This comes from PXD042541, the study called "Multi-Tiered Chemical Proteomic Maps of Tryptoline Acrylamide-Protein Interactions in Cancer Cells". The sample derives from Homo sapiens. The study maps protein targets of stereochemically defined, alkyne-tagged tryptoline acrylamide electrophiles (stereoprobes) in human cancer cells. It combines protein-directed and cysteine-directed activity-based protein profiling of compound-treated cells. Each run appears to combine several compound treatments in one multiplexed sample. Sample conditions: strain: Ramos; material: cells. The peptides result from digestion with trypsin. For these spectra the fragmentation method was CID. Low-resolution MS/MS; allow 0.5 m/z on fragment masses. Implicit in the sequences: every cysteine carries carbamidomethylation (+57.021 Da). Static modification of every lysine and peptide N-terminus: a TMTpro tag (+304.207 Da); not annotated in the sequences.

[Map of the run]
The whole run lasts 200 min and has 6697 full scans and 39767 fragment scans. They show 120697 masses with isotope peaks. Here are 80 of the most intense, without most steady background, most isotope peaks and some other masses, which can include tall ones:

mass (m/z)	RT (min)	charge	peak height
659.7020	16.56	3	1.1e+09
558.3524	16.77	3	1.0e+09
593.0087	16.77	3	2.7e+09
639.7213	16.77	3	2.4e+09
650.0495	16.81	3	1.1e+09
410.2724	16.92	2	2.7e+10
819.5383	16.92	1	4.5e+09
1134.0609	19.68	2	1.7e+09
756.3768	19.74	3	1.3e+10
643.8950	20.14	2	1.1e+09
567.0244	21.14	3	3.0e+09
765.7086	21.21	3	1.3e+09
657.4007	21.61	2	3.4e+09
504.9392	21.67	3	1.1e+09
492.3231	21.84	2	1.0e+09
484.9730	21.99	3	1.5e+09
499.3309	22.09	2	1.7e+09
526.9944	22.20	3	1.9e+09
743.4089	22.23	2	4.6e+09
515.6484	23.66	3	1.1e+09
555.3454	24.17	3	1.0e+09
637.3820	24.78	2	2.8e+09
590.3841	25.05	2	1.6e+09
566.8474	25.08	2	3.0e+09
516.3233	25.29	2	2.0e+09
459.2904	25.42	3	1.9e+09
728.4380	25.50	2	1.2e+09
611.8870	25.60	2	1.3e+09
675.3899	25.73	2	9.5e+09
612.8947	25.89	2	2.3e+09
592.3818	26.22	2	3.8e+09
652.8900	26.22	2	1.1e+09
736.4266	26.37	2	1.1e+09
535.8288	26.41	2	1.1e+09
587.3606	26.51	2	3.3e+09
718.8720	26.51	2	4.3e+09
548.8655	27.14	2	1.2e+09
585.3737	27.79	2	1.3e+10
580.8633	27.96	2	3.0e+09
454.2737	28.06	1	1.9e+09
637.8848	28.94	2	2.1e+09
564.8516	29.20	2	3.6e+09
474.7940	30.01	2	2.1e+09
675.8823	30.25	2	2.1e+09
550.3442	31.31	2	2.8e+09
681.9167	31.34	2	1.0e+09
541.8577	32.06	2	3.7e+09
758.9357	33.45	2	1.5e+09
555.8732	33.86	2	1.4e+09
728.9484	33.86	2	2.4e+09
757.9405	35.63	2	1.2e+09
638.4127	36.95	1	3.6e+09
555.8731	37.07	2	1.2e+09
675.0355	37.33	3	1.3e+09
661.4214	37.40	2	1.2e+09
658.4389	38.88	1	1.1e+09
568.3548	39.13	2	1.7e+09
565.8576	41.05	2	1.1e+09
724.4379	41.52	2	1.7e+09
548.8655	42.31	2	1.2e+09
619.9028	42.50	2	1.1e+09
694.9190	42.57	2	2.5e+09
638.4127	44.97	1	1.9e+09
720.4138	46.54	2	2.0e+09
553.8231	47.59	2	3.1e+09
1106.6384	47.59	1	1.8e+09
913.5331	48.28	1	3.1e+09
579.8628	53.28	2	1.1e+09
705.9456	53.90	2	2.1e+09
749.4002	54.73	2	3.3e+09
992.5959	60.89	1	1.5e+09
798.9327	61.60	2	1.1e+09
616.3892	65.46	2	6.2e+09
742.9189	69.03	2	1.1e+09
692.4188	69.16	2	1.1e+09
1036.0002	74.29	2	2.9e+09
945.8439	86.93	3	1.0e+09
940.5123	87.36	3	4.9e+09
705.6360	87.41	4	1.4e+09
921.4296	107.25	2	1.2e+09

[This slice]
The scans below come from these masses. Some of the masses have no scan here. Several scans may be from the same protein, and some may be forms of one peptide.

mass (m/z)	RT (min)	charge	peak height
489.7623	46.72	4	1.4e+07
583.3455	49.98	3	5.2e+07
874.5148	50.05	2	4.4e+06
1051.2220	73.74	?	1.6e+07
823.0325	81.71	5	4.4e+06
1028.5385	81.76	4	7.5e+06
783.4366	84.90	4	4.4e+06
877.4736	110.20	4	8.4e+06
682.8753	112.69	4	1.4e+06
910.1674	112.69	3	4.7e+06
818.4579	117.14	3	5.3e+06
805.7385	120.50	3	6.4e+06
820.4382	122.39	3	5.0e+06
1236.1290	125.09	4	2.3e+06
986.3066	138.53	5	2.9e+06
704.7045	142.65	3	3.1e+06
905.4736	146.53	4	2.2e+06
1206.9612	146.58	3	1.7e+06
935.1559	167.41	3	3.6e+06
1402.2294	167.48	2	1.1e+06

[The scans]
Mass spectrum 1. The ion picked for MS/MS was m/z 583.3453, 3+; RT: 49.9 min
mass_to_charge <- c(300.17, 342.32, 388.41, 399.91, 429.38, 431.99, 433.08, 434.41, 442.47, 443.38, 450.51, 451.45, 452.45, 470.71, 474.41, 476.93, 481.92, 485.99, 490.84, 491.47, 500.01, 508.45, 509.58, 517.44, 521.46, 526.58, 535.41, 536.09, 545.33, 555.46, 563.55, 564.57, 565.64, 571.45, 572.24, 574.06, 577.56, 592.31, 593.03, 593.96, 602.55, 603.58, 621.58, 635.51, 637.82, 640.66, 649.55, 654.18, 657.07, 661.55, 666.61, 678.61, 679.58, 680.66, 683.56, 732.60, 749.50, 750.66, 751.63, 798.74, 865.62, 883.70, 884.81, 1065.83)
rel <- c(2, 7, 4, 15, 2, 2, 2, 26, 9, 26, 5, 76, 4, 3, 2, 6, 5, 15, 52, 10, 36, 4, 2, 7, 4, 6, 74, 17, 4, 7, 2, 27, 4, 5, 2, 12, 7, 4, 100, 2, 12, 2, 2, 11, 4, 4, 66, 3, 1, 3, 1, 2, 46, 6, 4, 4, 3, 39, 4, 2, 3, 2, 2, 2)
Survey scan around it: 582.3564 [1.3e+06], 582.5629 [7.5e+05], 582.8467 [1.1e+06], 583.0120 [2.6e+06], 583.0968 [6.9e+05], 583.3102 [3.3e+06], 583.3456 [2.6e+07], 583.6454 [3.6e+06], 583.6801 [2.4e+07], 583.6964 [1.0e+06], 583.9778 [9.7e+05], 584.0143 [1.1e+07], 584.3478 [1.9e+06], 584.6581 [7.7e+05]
Ion assignments:
b3++	342.32
b4++	399.91
y1-NH3 or b5-H2O++	434.41
b1	442.47
b5++	443.38
y1	451.45
y1 iso1	452.45
b6-H2O++	490.84
b6++	500.01
b7++	535.41
b2	555.46
y2	564.57
y2 iso1	565.64
b8++	593.03
b9++	649.55
y9++	654.18
y3-H2O	661.55
y3	679.58
y3 iso1	680.66
b3	683.56
y4-H2O	732.60
y4	750.66
y4 iso1	751.63
y7	1065.83
Best hit: HLQDSLADLK, 99%
Source protein: Dynamin-binding protein (DNMBP, Q6XZF7)

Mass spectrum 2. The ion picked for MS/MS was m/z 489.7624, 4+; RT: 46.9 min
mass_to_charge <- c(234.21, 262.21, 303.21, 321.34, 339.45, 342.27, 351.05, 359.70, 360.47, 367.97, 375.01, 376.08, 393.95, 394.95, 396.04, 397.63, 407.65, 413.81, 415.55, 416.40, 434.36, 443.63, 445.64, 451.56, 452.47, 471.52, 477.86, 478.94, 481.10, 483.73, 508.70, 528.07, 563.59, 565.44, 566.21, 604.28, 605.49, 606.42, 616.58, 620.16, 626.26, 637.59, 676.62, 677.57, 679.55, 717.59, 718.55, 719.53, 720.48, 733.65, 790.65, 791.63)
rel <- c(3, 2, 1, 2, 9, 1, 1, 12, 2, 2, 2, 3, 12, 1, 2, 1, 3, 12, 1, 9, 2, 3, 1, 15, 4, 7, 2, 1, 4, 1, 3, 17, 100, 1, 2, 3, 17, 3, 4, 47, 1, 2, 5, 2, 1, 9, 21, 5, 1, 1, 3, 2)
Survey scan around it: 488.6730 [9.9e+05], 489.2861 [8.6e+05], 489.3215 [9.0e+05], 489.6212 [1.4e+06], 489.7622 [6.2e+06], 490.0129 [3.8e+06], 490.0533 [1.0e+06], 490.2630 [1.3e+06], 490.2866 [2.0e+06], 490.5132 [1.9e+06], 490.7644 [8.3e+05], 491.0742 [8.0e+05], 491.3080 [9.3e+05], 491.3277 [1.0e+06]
Ion assignments:
y2	262.21
y10+++	413.81
b5++	416.40
b1	434.36
y11+++	451.56
y7++	471.52
y8++	528.07
y9++	563.59
b3	605.49
b3 iso1	606.42
y10++	620.16
y11++	676.62
b4	718.55
b4 iso1	719.53
Best hit: EGNLIAIFHEEHSR, 99%
Source protein: Dynamin-binding protein (DNMBP, Q6XZF7)

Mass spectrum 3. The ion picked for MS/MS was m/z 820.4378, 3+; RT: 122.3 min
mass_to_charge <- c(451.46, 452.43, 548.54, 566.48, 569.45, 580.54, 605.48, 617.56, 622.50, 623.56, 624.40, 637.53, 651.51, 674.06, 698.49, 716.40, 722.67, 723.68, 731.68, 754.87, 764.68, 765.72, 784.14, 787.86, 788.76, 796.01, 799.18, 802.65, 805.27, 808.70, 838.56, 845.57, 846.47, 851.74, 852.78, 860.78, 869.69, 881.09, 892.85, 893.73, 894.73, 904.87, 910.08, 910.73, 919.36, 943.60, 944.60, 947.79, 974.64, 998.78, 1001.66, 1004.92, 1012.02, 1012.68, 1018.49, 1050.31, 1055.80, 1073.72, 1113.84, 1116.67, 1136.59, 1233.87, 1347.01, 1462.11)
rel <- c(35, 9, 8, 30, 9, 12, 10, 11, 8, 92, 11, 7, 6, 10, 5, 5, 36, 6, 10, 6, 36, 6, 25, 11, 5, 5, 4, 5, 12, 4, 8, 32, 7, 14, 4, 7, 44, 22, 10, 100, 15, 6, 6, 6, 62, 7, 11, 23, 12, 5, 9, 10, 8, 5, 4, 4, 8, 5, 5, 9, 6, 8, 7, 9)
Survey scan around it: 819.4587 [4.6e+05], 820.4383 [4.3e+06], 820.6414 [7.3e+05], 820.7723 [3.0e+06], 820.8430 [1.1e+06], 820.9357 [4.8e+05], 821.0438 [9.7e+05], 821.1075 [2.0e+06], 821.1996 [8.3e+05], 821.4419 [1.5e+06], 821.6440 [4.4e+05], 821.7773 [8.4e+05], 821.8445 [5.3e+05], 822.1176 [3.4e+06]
Ion assignments:
y1	451.46
y2-H2O	548.54
y2	566.48
b2	580.54
b8++	617.56
y3	623.56
y3 iso1	624.40
b3	651.51
b9++	674.06
y4	722.67
y4 iso1	723.68
b10++	731.68
b4	764.68
b4 iso1	765.72
y11++	784.14
b11++	805.27
y5	851.74
y5 iso1	852.78
b12-H2O++	860.78
b12++	869.69
b5	893.73
b5 iso1	894.73
b13++	919.36
b14++	947.79
y6	998.78
y15++	1004.92
y7	1113.84
b8	1233.87
b9	1347.01
Best hit: FQALEPNELDFEVGDK, 99%
Source protein: Dynamin-binding protein (DNMBP, Q6XZF7)

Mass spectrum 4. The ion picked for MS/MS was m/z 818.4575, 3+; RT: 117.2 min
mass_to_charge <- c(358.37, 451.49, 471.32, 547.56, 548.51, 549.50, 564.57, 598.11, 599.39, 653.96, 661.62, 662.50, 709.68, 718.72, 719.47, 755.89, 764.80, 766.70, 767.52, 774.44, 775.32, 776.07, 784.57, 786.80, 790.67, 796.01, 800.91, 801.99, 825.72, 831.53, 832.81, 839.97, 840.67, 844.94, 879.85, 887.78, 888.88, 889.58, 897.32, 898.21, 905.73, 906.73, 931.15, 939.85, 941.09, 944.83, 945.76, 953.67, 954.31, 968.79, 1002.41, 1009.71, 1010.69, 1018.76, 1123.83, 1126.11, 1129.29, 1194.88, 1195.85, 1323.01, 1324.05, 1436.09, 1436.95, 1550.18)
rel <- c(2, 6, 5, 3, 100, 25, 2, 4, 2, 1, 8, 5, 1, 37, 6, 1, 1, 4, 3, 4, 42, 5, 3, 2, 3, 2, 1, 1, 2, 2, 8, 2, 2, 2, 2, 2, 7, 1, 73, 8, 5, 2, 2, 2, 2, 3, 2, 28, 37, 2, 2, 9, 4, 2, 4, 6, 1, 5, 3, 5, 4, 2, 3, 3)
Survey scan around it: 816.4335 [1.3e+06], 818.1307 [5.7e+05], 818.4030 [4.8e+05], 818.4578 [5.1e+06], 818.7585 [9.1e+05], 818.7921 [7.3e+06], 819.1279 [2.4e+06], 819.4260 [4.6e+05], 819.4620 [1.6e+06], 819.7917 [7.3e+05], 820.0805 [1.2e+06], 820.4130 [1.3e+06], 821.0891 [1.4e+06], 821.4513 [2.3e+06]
Ion assignments:
y1	451.49
y2	548.51
y2 iso1	549.50
b8++	598.11
y3	661.62
b10++	718.72
b11++	775.32
y4	790.67
b4	825.72
b12++	832.81
b13++	897.32
y5	905.73
y5 iso1	906.73
b14-H2O++	944.83
b14++	953.67
b15++	1002.41
b6	1009.71
b6 iso1	1010.69
y6	1018.76
b7	1123.83
b8	1194.88
b8 iso1	1195.85
Best hit: NNYEALNAQLLDELPK, 99%
Source protein: Dynamin-binding protein (DNMBP, Q6XZF7)

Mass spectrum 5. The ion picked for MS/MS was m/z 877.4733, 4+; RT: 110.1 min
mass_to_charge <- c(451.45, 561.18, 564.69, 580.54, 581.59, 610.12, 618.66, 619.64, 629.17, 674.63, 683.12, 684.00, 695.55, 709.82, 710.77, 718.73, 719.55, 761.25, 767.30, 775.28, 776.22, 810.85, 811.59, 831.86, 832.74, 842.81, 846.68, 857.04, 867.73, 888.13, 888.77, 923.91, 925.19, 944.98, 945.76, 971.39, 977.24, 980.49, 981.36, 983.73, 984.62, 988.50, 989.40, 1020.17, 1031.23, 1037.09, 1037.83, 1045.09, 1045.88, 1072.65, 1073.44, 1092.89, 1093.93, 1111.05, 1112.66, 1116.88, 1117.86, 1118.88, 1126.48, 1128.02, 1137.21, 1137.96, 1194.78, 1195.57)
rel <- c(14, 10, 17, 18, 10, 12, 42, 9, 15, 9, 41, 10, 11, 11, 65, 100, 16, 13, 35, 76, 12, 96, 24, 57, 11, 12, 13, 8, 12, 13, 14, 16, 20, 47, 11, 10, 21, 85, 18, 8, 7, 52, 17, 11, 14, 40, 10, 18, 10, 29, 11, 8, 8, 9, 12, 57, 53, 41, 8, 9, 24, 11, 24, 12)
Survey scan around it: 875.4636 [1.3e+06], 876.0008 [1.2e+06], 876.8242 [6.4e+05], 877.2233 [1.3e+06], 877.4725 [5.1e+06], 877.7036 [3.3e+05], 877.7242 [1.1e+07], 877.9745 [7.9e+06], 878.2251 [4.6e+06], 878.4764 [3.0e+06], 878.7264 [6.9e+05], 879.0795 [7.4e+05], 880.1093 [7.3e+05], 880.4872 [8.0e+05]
Ion assignments:
y1	451.45
y2	580.54
b7++	618.66
b8++	683.12
y3	695.55
b9++	718.73
b10++	775.28
b11++	810.85
y9++	888.13
y10++	944.98
y11++	980.49
y12++	1037.09
b16++	1126.48
Best hit: IYCQNHDEAIALLEIYEKDEK, 99%
Source protein: Dynamin-binding protein (DNMBP, Q6XZF7)

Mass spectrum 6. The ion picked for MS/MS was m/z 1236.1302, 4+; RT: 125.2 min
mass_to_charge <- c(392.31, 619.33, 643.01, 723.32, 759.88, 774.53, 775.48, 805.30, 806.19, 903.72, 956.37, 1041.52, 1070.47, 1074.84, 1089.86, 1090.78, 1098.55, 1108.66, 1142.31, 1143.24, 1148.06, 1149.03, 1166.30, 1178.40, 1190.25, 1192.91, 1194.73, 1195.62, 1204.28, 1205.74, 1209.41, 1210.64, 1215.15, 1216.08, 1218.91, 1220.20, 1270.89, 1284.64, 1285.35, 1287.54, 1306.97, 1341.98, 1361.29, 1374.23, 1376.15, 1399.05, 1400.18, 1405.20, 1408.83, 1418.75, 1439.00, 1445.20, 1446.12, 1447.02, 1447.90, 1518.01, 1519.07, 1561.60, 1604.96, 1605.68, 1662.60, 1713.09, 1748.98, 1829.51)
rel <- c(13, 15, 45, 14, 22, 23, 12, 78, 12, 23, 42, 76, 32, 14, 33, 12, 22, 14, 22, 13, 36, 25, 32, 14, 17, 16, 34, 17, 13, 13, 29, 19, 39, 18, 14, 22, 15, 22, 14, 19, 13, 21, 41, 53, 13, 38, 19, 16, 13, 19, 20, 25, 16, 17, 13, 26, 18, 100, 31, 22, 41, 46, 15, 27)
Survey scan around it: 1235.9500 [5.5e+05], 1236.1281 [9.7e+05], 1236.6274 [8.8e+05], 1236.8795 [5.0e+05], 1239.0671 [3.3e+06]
Ion assignments:
b1	392.31
y8++	643.01
b5	774.53
b5 iso1	775.48
y11++	805.30
y5	903.72
y14++	956.37
y26+++ or y16++	1041.52
y27+++	1070.47
b7	1089.86
b7 iso1	1090.78
y30+++	1166.30
y33+++	1285.35
y22++	1361.29
y23++ or a10	1418.75
b10	1447.02
b10 iso1	1447.90
b11	1518.01
b11 iso1	1519.07
y26++	1561.60
y27++	1604.96
y28++	1662.60
y29++	1713.09
b32++	1829.51
Best hit: SPGVEWEM(+15.99)PLATDSPTSDPTEVVN(+0.98)GISSQPQVPFHPNLQK, 40% / SPGVEWEM(+15.99)PLATDSPTSDPTEVVNGISSQPQ(+0.98)VPFHPNLQK, 25% / SPGVEWEM(+15.99)PLATDSPTSDPTEVVNGISSQ(+0.98)PQVPFHPNLQK, 15%
Localization is not certain.
Source protein: Dynamin-binding protein (DNMBP, Q6XZF7), if the peptide is right

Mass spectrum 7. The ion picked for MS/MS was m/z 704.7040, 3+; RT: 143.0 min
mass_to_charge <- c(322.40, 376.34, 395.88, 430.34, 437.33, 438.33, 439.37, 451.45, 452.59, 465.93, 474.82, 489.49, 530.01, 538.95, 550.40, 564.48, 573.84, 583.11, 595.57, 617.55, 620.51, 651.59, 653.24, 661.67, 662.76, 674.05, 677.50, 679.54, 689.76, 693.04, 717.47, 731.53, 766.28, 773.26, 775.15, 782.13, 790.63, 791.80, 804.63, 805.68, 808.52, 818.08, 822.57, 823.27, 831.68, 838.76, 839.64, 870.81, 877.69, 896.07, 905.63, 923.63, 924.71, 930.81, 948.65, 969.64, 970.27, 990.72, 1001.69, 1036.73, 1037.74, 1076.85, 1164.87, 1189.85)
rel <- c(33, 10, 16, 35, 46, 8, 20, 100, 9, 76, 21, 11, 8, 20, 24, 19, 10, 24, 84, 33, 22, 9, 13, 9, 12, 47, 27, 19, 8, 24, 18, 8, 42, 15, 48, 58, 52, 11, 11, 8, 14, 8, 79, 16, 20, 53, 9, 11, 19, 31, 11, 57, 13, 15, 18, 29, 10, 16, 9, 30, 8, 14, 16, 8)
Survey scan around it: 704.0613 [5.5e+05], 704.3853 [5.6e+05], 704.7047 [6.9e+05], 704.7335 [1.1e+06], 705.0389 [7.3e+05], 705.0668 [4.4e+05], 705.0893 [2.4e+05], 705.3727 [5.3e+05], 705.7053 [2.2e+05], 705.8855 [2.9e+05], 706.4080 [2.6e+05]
Ion assignments:
y2	322.40
b1	376.34
y3	437.33
y3 iso1	438.33
b2	489.49
b8-H2O++	530.01
b8++	538.95
y4	550.40
y9++	583.11
b9++	595.57
b3	620.51
b4	677.50
y5	679.54
b11++	717.47
b12-H2O++	773.26
b12++	782.13
b5	790.63
b5 iso1	791.80
y6	808.52
b13++	838.76
b6	877.69
b14++	896.07
y7	923.63
y7 iso1	924.71
b7	948.65
b15++	969.64
y8	1036.73
y8 iso1	1037.74
b8	1076.85
b9	1189.85
Best hit: ALMGLSAQLDEELDFR, 99%
Source protein: Dynamin-binding protein (DNMBP, Q6XZF7)

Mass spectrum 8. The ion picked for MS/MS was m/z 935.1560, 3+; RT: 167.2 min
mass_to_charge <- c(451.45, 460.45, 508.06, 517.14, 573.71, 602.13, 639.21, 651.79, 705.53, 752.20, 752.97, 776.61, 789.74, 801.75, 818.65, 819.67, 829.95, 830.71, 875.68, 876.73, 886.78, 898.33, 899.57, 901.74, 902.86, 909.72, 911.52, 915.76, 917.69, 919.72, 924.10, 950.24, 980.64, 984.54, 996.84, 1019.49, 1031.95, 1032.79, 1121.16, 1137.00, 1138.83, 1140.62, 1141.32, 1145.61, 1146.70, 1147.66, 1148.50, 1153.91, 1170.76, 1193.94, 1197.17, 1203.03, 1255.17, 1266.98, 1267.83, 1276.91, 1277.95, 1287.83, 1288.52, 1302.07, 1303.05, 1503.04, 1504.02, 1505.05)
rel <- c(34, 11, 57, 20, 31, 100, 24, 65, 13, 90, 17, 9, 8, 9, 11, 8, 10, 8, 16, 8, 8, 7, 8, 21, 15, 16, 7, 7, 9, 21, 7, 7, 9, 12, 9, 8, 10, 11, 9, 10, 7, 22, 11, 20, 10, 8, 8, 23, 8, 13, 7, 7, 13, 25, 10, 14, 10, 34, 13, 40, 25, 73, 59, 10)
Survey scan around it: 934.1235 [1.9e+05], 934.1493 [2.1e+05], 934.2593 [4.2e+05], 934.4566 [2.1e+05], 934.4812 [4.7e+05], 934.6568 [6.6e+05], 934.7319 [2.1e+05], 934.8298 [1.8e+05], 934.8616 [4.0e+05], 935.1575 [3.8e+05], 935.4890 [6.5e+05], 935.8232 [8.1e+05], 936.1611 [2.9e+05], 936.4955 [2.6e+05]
Ion assignments:
b8++	573.71
b9++	602.13
y11++	639.21
b10++	651.79
b4	705.53
y13++	752.20
y7	789.74
y14++	801.75
b5	818.65
b5 iso1	819.67
y15++	829.95
y16++	886.78
b6-H2O	901.74
b6-H2O iso1	902.86
b6	919.72
b7	1032.79
y21-H2O++	1148.50
b9	1203.03
y11	1276.91
y11 iso1	1277.95
b10	1302.07
b10 iso1	1303.05
y13	1503.04
y13 iso1	1504.02
Best hit: EGDVITIIGVPEPGWFEGELEGR, 90%
Source protein: Dynamin-binding protein (DNMBP, Q6XZF7)

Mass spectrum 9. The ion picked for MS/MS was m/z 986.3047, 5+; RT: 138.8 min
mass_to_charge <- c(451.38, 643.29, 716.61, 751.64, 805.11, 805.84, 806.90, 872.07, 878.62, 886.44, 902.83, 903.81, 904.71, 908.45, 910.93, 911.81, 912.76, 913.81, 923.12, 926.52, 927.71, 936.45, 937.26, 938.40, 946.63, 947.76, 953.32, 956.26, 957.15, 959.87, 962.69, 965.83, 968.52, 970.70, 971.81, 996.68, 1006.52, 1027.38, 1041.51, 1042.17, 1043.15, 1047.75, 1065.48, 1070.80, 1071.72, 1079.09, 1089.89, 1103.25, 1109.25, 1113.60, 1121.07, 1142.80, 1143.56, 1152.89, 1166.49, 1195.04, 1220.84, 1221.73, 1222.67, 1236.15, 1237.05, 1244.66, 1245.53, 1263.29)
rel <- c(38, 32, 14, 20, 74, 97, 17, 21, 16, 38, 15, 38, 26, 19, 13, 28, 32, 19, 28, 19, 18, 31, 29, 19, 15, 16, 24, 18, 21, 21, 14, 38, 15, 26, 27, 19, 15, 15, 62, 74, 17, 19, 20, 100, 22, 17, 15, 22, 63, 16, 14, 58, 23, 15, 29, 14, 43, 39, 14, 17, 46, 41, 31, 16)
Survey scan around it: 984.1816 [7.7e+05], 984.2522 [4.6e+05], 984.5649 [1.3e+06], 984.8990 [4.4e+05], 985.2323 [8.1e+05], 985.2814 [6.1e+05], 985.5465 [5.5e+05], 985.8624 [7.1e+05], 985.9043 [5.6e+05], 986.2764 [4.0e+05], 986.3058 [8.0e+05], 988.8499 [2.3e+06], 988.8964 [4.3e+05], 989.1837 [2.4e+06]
Ion assignments:
y1	451.38
y8++	643.29
y11++	805.11
y5	903.81
y5 iso1	904.71
y13++	912.76
y23+++	946.63
y14++	956.26
y26+++ or y16++	1041.51
b7	1089.89
b8	1220.84
b8 iso1	1221.73
Best hit: SPGVEWEMPLATDSPTSDPTEVVN(+0.98)GISSQPQVPFHPNLQK at M+2, 65% / SPGVEWEMPLATDSPTSDPTEVVNGISSQ(+0.98)PQVPFHPNLQK at M+2, 5% / SPGVEWEMPLATDSPTSDPTEVVNGISSQPQVPFHPN(+0.98)LQK at M+2, 5%
Source protein: Dynamin-binding protein (DNMBP, Q6XZF7), if the peptide is right

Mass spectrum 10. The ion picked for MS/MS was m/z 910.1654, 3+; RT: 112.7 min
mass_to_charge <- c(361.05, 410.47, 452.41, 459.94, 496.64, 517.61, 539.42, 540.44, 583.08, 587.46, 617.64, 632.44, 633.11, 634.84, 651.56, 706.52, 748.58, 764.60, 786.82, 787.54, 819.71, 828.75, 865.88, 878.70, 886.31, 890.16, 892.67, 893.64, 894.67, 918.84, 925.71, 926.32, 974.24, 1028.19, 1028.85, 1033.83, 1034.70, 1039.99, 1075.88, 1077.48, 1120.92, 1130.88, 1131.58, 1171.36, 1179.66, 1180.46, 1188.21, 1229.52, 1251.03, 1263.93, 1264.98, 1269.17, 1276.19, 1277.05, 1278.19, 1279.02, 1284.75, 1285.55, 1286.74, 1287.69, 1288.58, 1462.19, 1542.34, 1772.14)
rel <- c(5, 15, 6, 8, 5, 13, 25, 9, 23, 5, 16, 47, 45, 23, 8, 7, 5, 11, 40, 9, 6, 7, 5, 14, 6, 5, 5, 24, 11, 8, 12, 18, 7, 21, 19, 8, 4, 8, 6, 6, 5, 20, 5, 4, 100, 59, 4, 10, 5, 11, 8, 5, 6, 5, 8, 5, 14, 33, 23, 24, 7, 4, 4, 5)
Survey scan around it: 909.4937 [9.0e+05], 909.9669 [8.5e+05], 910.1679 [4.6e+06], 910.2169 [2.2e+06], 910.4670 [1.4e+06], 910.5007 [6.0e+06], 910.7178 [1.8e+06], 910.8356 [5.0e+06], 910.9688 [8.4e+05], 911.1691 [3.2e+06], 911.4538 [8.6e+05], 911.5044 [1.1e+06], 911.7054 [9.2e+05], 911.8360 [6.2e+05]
Relative to scan 3, the neutral mass is about 269.18 Da heavier. The peaks in common include that scan's b3, b4, b5 and b8++. Moved by the same mass: scan 3's y3 to 892.67 (y5 here).
Ion assignments:
y3++	361.05
b1	452.41
b8++	617.64
y8++	634.84
b3	651.56
y10++	748.58
b4	764.60
y5	892.67
b5	893.64
b5 iso1	894.67
y13++ or b13++	918.84
y14-H2O++	974.24
y15++	1039.99
Best hit: FQALEPNELDFEVGDKIR, 99%
Source protein: Dynamin-binding protein (DNMBP, Q6XZF7)

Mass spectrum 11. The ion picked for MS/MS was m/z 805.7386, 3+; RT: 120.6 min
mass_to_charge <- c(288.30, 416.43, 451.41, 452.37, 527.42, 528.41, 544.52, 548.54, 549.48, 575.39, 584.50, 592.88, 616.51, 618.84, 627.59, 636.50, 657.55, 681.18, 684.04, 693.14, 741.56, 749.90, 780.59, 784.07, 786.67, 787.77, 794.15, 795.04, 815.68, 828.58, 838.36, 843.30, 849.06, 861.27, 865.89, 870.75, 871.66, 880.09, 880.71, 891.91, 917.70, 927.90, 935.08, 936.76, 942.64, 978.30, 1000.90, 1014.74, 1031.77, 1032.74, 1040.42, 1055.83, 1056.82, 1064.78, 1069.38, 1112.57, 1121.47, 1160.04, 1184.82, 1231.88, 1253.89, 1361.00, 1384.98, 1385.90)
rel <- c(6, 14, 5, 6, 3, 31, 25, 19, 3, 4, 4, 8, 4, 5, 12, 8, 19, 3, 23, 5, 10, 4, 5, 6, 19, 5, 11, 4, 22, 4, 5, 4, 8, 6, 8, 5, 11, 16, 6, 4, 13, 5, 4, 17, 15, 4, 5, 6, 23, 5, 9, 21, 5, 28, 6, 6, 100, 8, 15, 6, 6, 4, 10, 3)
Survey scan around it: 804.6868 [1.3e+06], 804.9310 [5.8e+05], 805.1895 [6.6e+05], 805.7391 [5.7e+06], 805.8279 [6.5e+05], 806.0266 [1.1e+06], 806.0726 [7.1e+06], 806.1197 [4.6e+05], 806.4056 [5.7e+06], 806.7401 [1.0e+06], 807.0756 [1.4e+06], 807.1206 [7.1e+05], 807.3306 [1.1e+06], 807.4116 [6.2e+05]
Ion assignments:
y2	288.30
y3	416.43
b1	452.37
b6++	528.41
y4	544.52
a2	584.50
y10++	616.51
b8-H2O++	627.59
b8++	636.50
y5	657.55
y11++	681.18
b9-H2O++	684.04
b9++	693.14
b3	741.56
y6	786.67
y6 iso1	787.77
b11++	815.68
b4	828.58
y14++	838.36
b12++	880.09
y7	917.70
b13++	936.76
b5	942.64
b14++	1000.90
y8-NH3	1014.74
y8	1031.77
y8 iso1	1032.74
b15-H2O++ or b6	1055.83
b15++	1064.78
b16++	1121.47
b7	1184.82
y10	1231.88
y11	1361.00
b9	1384.98
b9 iso1	1385.90
Best hit: FCESNIESLNMELQQLR, 99%
Source protein: Dynamin-binding protein (DNMBP, Q6XZF7)

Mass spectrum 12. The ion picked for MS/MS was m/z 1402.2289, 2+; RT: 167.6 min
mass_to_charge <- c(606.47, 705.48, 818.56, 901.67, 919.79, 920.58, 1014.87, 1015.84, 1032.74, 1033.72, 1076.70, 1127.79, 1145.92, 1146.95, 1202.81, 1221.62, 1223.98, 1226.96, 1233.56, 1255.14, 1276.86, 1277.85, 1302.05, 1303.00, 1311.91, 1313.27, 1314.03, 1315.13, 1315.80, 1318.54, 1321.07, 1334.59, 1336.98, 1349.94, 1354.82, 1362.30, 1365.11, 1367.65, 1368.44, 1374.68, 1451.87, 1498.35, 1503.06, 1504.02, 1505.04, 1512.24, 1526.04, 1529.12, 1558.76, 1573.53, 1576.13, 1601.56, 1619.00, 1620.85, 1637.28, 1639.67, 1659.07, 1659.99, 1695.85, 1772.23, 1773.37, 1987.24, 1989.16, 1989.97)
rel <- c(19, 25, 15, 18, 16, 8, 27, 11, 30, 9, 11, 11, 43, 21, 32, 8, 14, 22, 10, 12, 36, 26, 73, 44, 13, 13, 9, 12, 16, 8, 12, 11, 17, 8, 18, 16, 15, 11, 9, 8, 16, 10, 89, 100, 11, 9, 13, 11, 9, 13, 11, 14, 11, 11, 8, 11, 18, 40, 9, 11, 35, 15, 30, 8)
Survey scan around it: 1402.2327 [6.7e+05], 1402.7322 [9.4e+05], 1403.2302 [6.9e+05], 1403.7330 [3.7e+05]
The same neutral mass as scan 8, at another charge and at about the same time. The peaks in common include that scan's b4, b5, b6, b7, b9, b10, y11 and y13.
Ion assignments:
b3	606.47
b4	705.48
b5	818.56
b6-H2O	901.67
b6	919.79
b7-H2O	1014.87
b7-H2O iso1	1015.84
b7	1032.74
b7 iso1	1033.72
b8-H2O	1127.79
b8	1145.92
b8 iso1	1146.95
b9	1202.81
y11	1276.86
y11 iso1	1277.85
b10	1302.05
b10 iso1	1303.00
y13	1503.06
y13 iso1	1504.02
y15	1659.07
y16	1772.23
Best hit: EGDVITIIGVPEPGWFEGELEGR, 90%
Source protein: Dynamin-binding protein (DNMBP, Q6XZF7)

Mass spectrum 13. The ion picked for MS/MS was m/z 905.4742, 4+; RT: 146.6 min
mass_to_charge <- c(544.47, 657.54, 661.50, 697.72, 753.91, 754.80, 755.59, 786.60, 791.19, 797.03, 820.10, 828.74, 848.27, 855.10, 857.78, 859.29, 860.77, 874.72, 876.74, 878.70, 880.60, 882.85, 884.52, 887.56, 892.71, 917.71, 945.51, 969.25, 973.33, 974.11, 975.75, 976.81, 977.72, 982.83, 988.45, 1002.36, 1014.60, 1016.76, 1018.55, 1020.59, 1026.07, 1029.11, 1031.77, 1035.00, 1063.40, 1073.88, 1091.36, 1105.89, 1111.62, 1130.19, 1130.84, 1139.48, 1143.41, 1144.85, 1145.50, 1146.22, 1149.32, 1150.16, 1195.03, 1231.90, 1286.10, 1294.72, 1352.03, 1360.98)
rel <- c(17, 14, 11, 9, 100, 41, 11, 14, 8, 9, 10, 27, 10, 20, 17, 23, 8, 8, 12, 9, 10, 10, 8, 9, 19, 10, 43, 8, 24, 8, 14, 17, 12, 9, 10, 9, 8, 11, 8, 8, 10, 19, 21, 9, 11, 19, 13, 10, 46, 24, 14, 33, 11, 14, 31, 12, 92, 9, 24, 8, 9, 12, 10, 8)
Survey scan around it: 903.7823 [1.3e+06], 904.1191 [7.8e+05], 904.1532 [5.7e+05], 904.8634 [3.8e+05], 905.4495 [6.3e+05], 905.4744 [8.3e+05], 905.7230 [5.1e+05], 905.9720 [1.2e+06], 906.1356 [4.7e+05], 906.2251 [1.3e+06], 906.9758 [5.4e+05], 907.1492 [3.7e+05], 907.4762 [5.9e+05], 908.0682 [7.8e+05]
Compared with scan 11, this peptide measures about 1203.67 Da heavier. The peaks in common include scan 11's y4, y5, y6, y7, y8 and y10. Shifted by that mass, divided by the ion's charge: that scan's b6++ to 1130.19 (b14++ here), b9++ to 1294.72 (b17++ here).
Ion assignments:
y4	544.47
y5	657.54
y6	786.60
b9++	828.74
y7	917.71
b11++	973.33
y16++	982.83
y8-NH3	1014.60
b12++	1016.76
y8	1031.77
b13++	1073.88
b14++	1130.19
y9	1144.85
b15++	1195.03
y10	1231.90
b17++	1294.72
b18++	1352.03
Best hit: AETLEDLKFCESNIESLNMELQQLR, 99%
Source protein: Dynamin-binding protein (DNMBP, Q6XZF7)

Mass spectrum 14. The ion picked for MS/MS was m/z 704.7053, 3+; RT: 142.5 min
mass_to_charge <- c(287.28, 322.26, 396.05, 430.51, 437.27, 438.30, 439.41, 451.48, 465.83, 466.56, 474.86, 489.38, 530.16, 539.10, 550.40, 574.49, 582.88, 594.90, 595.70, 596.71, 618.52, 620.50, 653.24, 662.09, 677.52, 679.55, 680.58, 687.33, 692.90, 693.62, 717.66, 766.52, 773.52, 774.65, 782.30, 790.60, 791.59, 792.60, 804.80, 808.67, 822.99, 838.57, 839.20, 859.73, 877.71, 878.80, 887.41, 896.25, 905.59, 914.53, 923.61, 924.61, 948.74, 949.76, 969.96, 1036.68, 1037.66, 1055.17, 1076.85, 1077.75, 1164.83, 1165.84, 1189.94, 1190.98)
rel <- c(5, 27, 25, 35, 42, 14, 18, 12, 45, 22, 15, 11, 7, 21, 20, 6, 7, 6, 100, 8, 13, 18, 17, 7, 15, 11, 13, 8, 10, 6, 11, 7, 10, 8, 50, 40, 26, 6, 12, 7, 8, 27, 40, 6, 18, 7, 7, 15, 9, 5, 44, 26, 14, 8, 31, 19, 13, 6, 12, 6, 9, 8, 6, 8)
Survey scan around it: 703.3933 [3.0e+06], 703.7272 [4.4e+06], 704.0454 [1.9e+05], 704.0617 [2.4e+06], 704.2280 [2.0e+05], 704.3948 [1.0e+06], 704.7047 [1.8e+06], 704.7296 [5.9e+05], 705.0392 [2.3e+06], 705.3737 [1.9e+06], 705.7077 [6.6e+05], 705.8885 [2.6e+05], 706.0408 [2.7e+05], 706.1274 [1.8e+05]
Same precursor as scan 7. The peaks in common include that scan's b15++, y2, y3, y4, y5, y7, y8 and y9++.
Ion assignments:
y2	322.26
b5++ or y6-H2O++	396.05
y3	437.27
y3 iso1	438.30
b6++	439.41
b7++	474.86
b2	489.38
b8++	539.10
y4	550.40
y9++	582.88
b9++	595.70
y10++	618.52
b3	620.50
y11++	662.09
b4	677.52
y5	679.55
b11++	717.66
b12++	782.30
b5	790.60
b5 iso1	791.59
b13++	838.57
b6	877.71
b6 iso1	878.80
b14++	896.25
y7-H2O	905.59
y7	923.61
y7 iso1	924.61
b7	948.74
b7 iso1	949.76
b15++	969.96
y8	1036.68
y8 iso1	1037.66
b8	1076.85
b8 iso1	1077.75
b9	1189.94
Best hit: ALMGLSAQLDEELDFR, 99%
Source protein: Dynamin-binding protein (DNMBP, Q6XZF7)

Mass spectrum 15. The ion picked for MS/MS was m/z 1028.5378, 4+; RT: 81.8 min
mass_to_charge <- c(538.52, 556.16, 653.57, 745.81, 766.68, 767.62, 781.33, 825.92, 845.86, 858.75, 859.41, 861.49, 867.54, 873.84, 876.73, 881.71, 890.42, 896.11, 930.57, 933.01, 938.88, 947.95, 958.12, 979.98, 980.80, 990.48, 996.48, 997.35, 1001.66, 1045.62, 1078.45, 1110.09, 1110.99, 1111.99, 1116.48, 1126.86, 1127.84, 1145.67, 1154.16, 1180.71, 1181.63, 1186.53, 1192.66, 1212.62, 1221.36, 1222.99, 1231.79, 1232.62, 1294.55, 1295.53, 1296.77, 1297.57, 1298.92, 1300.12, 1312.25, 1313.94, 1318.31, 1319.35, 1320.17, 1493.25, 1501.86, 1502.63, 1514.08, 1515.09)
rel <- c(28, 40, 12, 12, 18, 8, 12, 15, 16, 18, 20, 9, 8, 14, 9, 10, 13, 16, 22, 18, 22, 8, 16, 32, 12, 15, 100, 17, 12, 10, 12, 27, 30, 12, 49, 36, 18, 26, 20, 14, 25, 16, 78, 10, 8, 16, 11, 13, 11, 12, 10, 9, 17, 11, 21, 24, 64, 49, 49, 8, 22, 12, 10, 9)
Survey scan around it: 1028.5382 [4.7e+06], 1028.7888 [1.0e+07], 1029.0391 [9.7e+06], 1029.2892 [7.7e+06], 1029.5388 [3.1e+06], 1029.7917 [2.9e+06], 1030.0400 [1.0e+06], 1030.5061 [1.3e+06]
Ion assignments:
y2	538.52
b4++	556.16
y3	653.57
b8++	745.81
y4	766.68
y4 iso1	767.62
b9++	781.33
b11++	873.84
y14++	876.73
y5	881.71
b21+++ or y16-H2O++	938.88
y16++	947.95
b13++	979.98
b15++	1110.09
b4	1110.99
b4 iso1	1111.99
y8	1126.86
y8 iso1	1127.84
b17++	1180.71
b30+++	1221.36
y10	1298.92
y12	1514.08
y12 iso1	1515.09
Best hit: LEMKPGPQAQGLVMEAATHSQGDGSTDLDSK, 99%
Source protein: Dynamin-binding protein (DNMBP, Q6XZF7)

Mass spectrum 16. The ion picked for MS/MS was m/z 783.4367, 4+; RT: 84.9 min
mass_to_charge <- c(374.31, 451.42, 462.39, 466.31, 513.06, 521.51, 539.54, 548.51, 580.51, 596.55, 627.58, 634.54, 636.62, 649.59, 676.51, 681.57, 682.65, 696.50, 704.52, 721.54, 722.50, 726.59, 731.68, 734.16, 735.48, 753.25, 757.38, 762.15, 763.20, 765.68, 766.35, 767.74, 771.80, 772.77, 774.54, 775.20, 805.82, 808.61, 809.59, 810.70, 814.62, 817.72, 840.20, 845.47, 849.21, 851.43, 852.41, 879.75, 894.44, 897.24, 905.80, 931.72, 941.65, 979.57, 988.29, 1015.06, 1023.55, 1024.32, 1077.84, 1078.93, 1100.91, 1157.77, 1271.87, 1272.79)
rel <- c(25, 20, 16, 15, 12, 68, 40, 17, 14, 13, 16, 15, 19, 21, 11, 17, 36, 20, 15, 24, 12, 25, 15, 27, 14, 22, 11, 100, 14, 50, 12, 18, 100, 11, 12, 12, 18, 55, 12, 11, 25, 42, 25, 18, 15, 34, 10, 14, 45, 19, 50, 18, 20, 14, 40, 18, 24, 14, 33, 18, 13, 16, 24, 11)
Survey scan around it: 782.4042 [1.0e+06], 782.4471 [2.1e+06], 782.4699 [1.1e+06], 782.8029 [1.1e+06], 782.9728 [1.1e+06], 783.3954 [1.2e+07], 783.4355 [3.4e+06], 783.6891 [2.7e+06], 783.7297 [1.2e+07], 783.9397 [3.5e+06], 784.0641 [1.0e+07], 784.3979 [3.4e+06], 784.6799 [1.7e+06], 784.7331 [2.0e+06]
Ion assignments:
y1	451.42
b6++	466.31
y2	580.51
y3	681.57
b13+++	682.65
b14+++	731.68
b16+++	817.72
b10++ or b17+++	851.43
b18+++	894.44
y10++ or b6	931.72
y11++	988.29
b13++	1023.55
y13++	1100.91
Best hit: HLTGFAPQIKDEVFEETEK, 99%
Source protein: Dynamin-binding protein (DNMBP, Q6XZF7)

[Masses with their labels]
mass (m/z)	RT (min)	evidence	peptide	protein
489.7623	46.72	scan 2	EGNLIAIFHEEHSR	DNMBP
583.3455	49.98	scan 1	HLQDSLADLK	DNMBP
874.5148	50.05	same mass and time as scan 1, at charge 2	HLQDSLADLK	DNMBP
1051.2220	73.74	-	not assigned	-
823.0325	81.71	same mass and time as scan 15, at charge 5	LEMKPGPQAQGLVMEAATHSQGDGSTDLDSK	DNMBP
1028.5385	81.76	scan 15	LEMKPGPQAQGLVMEAATHSQGDGSTDLDSK	DNMBP
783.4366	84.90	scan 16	HLTGFAPQIKDEVFEETEK	DNMBP
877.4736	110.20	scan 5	IYCQNHDEAIALLEIYEKDEK	DNMBP
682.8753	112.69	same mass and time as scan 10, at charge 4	FQALEPNELDFEVGDKIR	DNMBP
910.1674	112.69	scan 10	FQALEPNELDFEVGDKIR	DNMBP
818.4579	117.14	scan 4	NNYEALNAQLLDELPK	DNMBP
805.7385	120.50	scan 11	FCESNIESLNMELQQLR	DNMBP
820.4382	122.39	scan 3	FQALEPNELDFEVGDK	DNMBP
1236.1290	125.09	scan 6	SPGVEWEM(+15.99)PLATDSPTSDPTEVVN(+0.98)GISSQPQVPFHPNLQK (only a guess)	DNMBP, if the peptide is right
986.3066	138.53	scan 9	SPGVEWEMPLATDSPTSDPTEVVN(+0.98)GISSQPQVPFHPNLQK at M+2 (uncertain)	DNMBP, if the peptide is right
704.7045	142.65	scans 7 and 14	ALMGLSAQLDEELDFR	DNMBP
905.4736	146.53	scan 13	AETLEDLKFCESNIESLNMELQQLR	DNMBP
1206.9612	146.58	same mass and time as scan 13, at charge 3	AETLEDLKFCESNIESLNMELQQLR	DNMBP
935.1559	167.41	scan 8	EGDVITIIGVPEPGWFEGELEGR	DNMBP
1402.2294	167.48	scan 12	EGDVITIIGVPEPGWFEGELEGR	DNMBP

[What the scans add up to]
- Scans 1, 2, 3, 4, 5, 7, 8, 10, 11, 12, 13, 14, 15 and 16: 12 peptides of Dynamin-binding protein (DNMBP, Q6XZF7). These scans cover residues 152-190, 254-271, 521-551, 729-753, 868-888, 892-901, 1010-1028, 1155-1170 and 1214-1227 of its 1577 residues. Scans 6 and 9 may belong here too.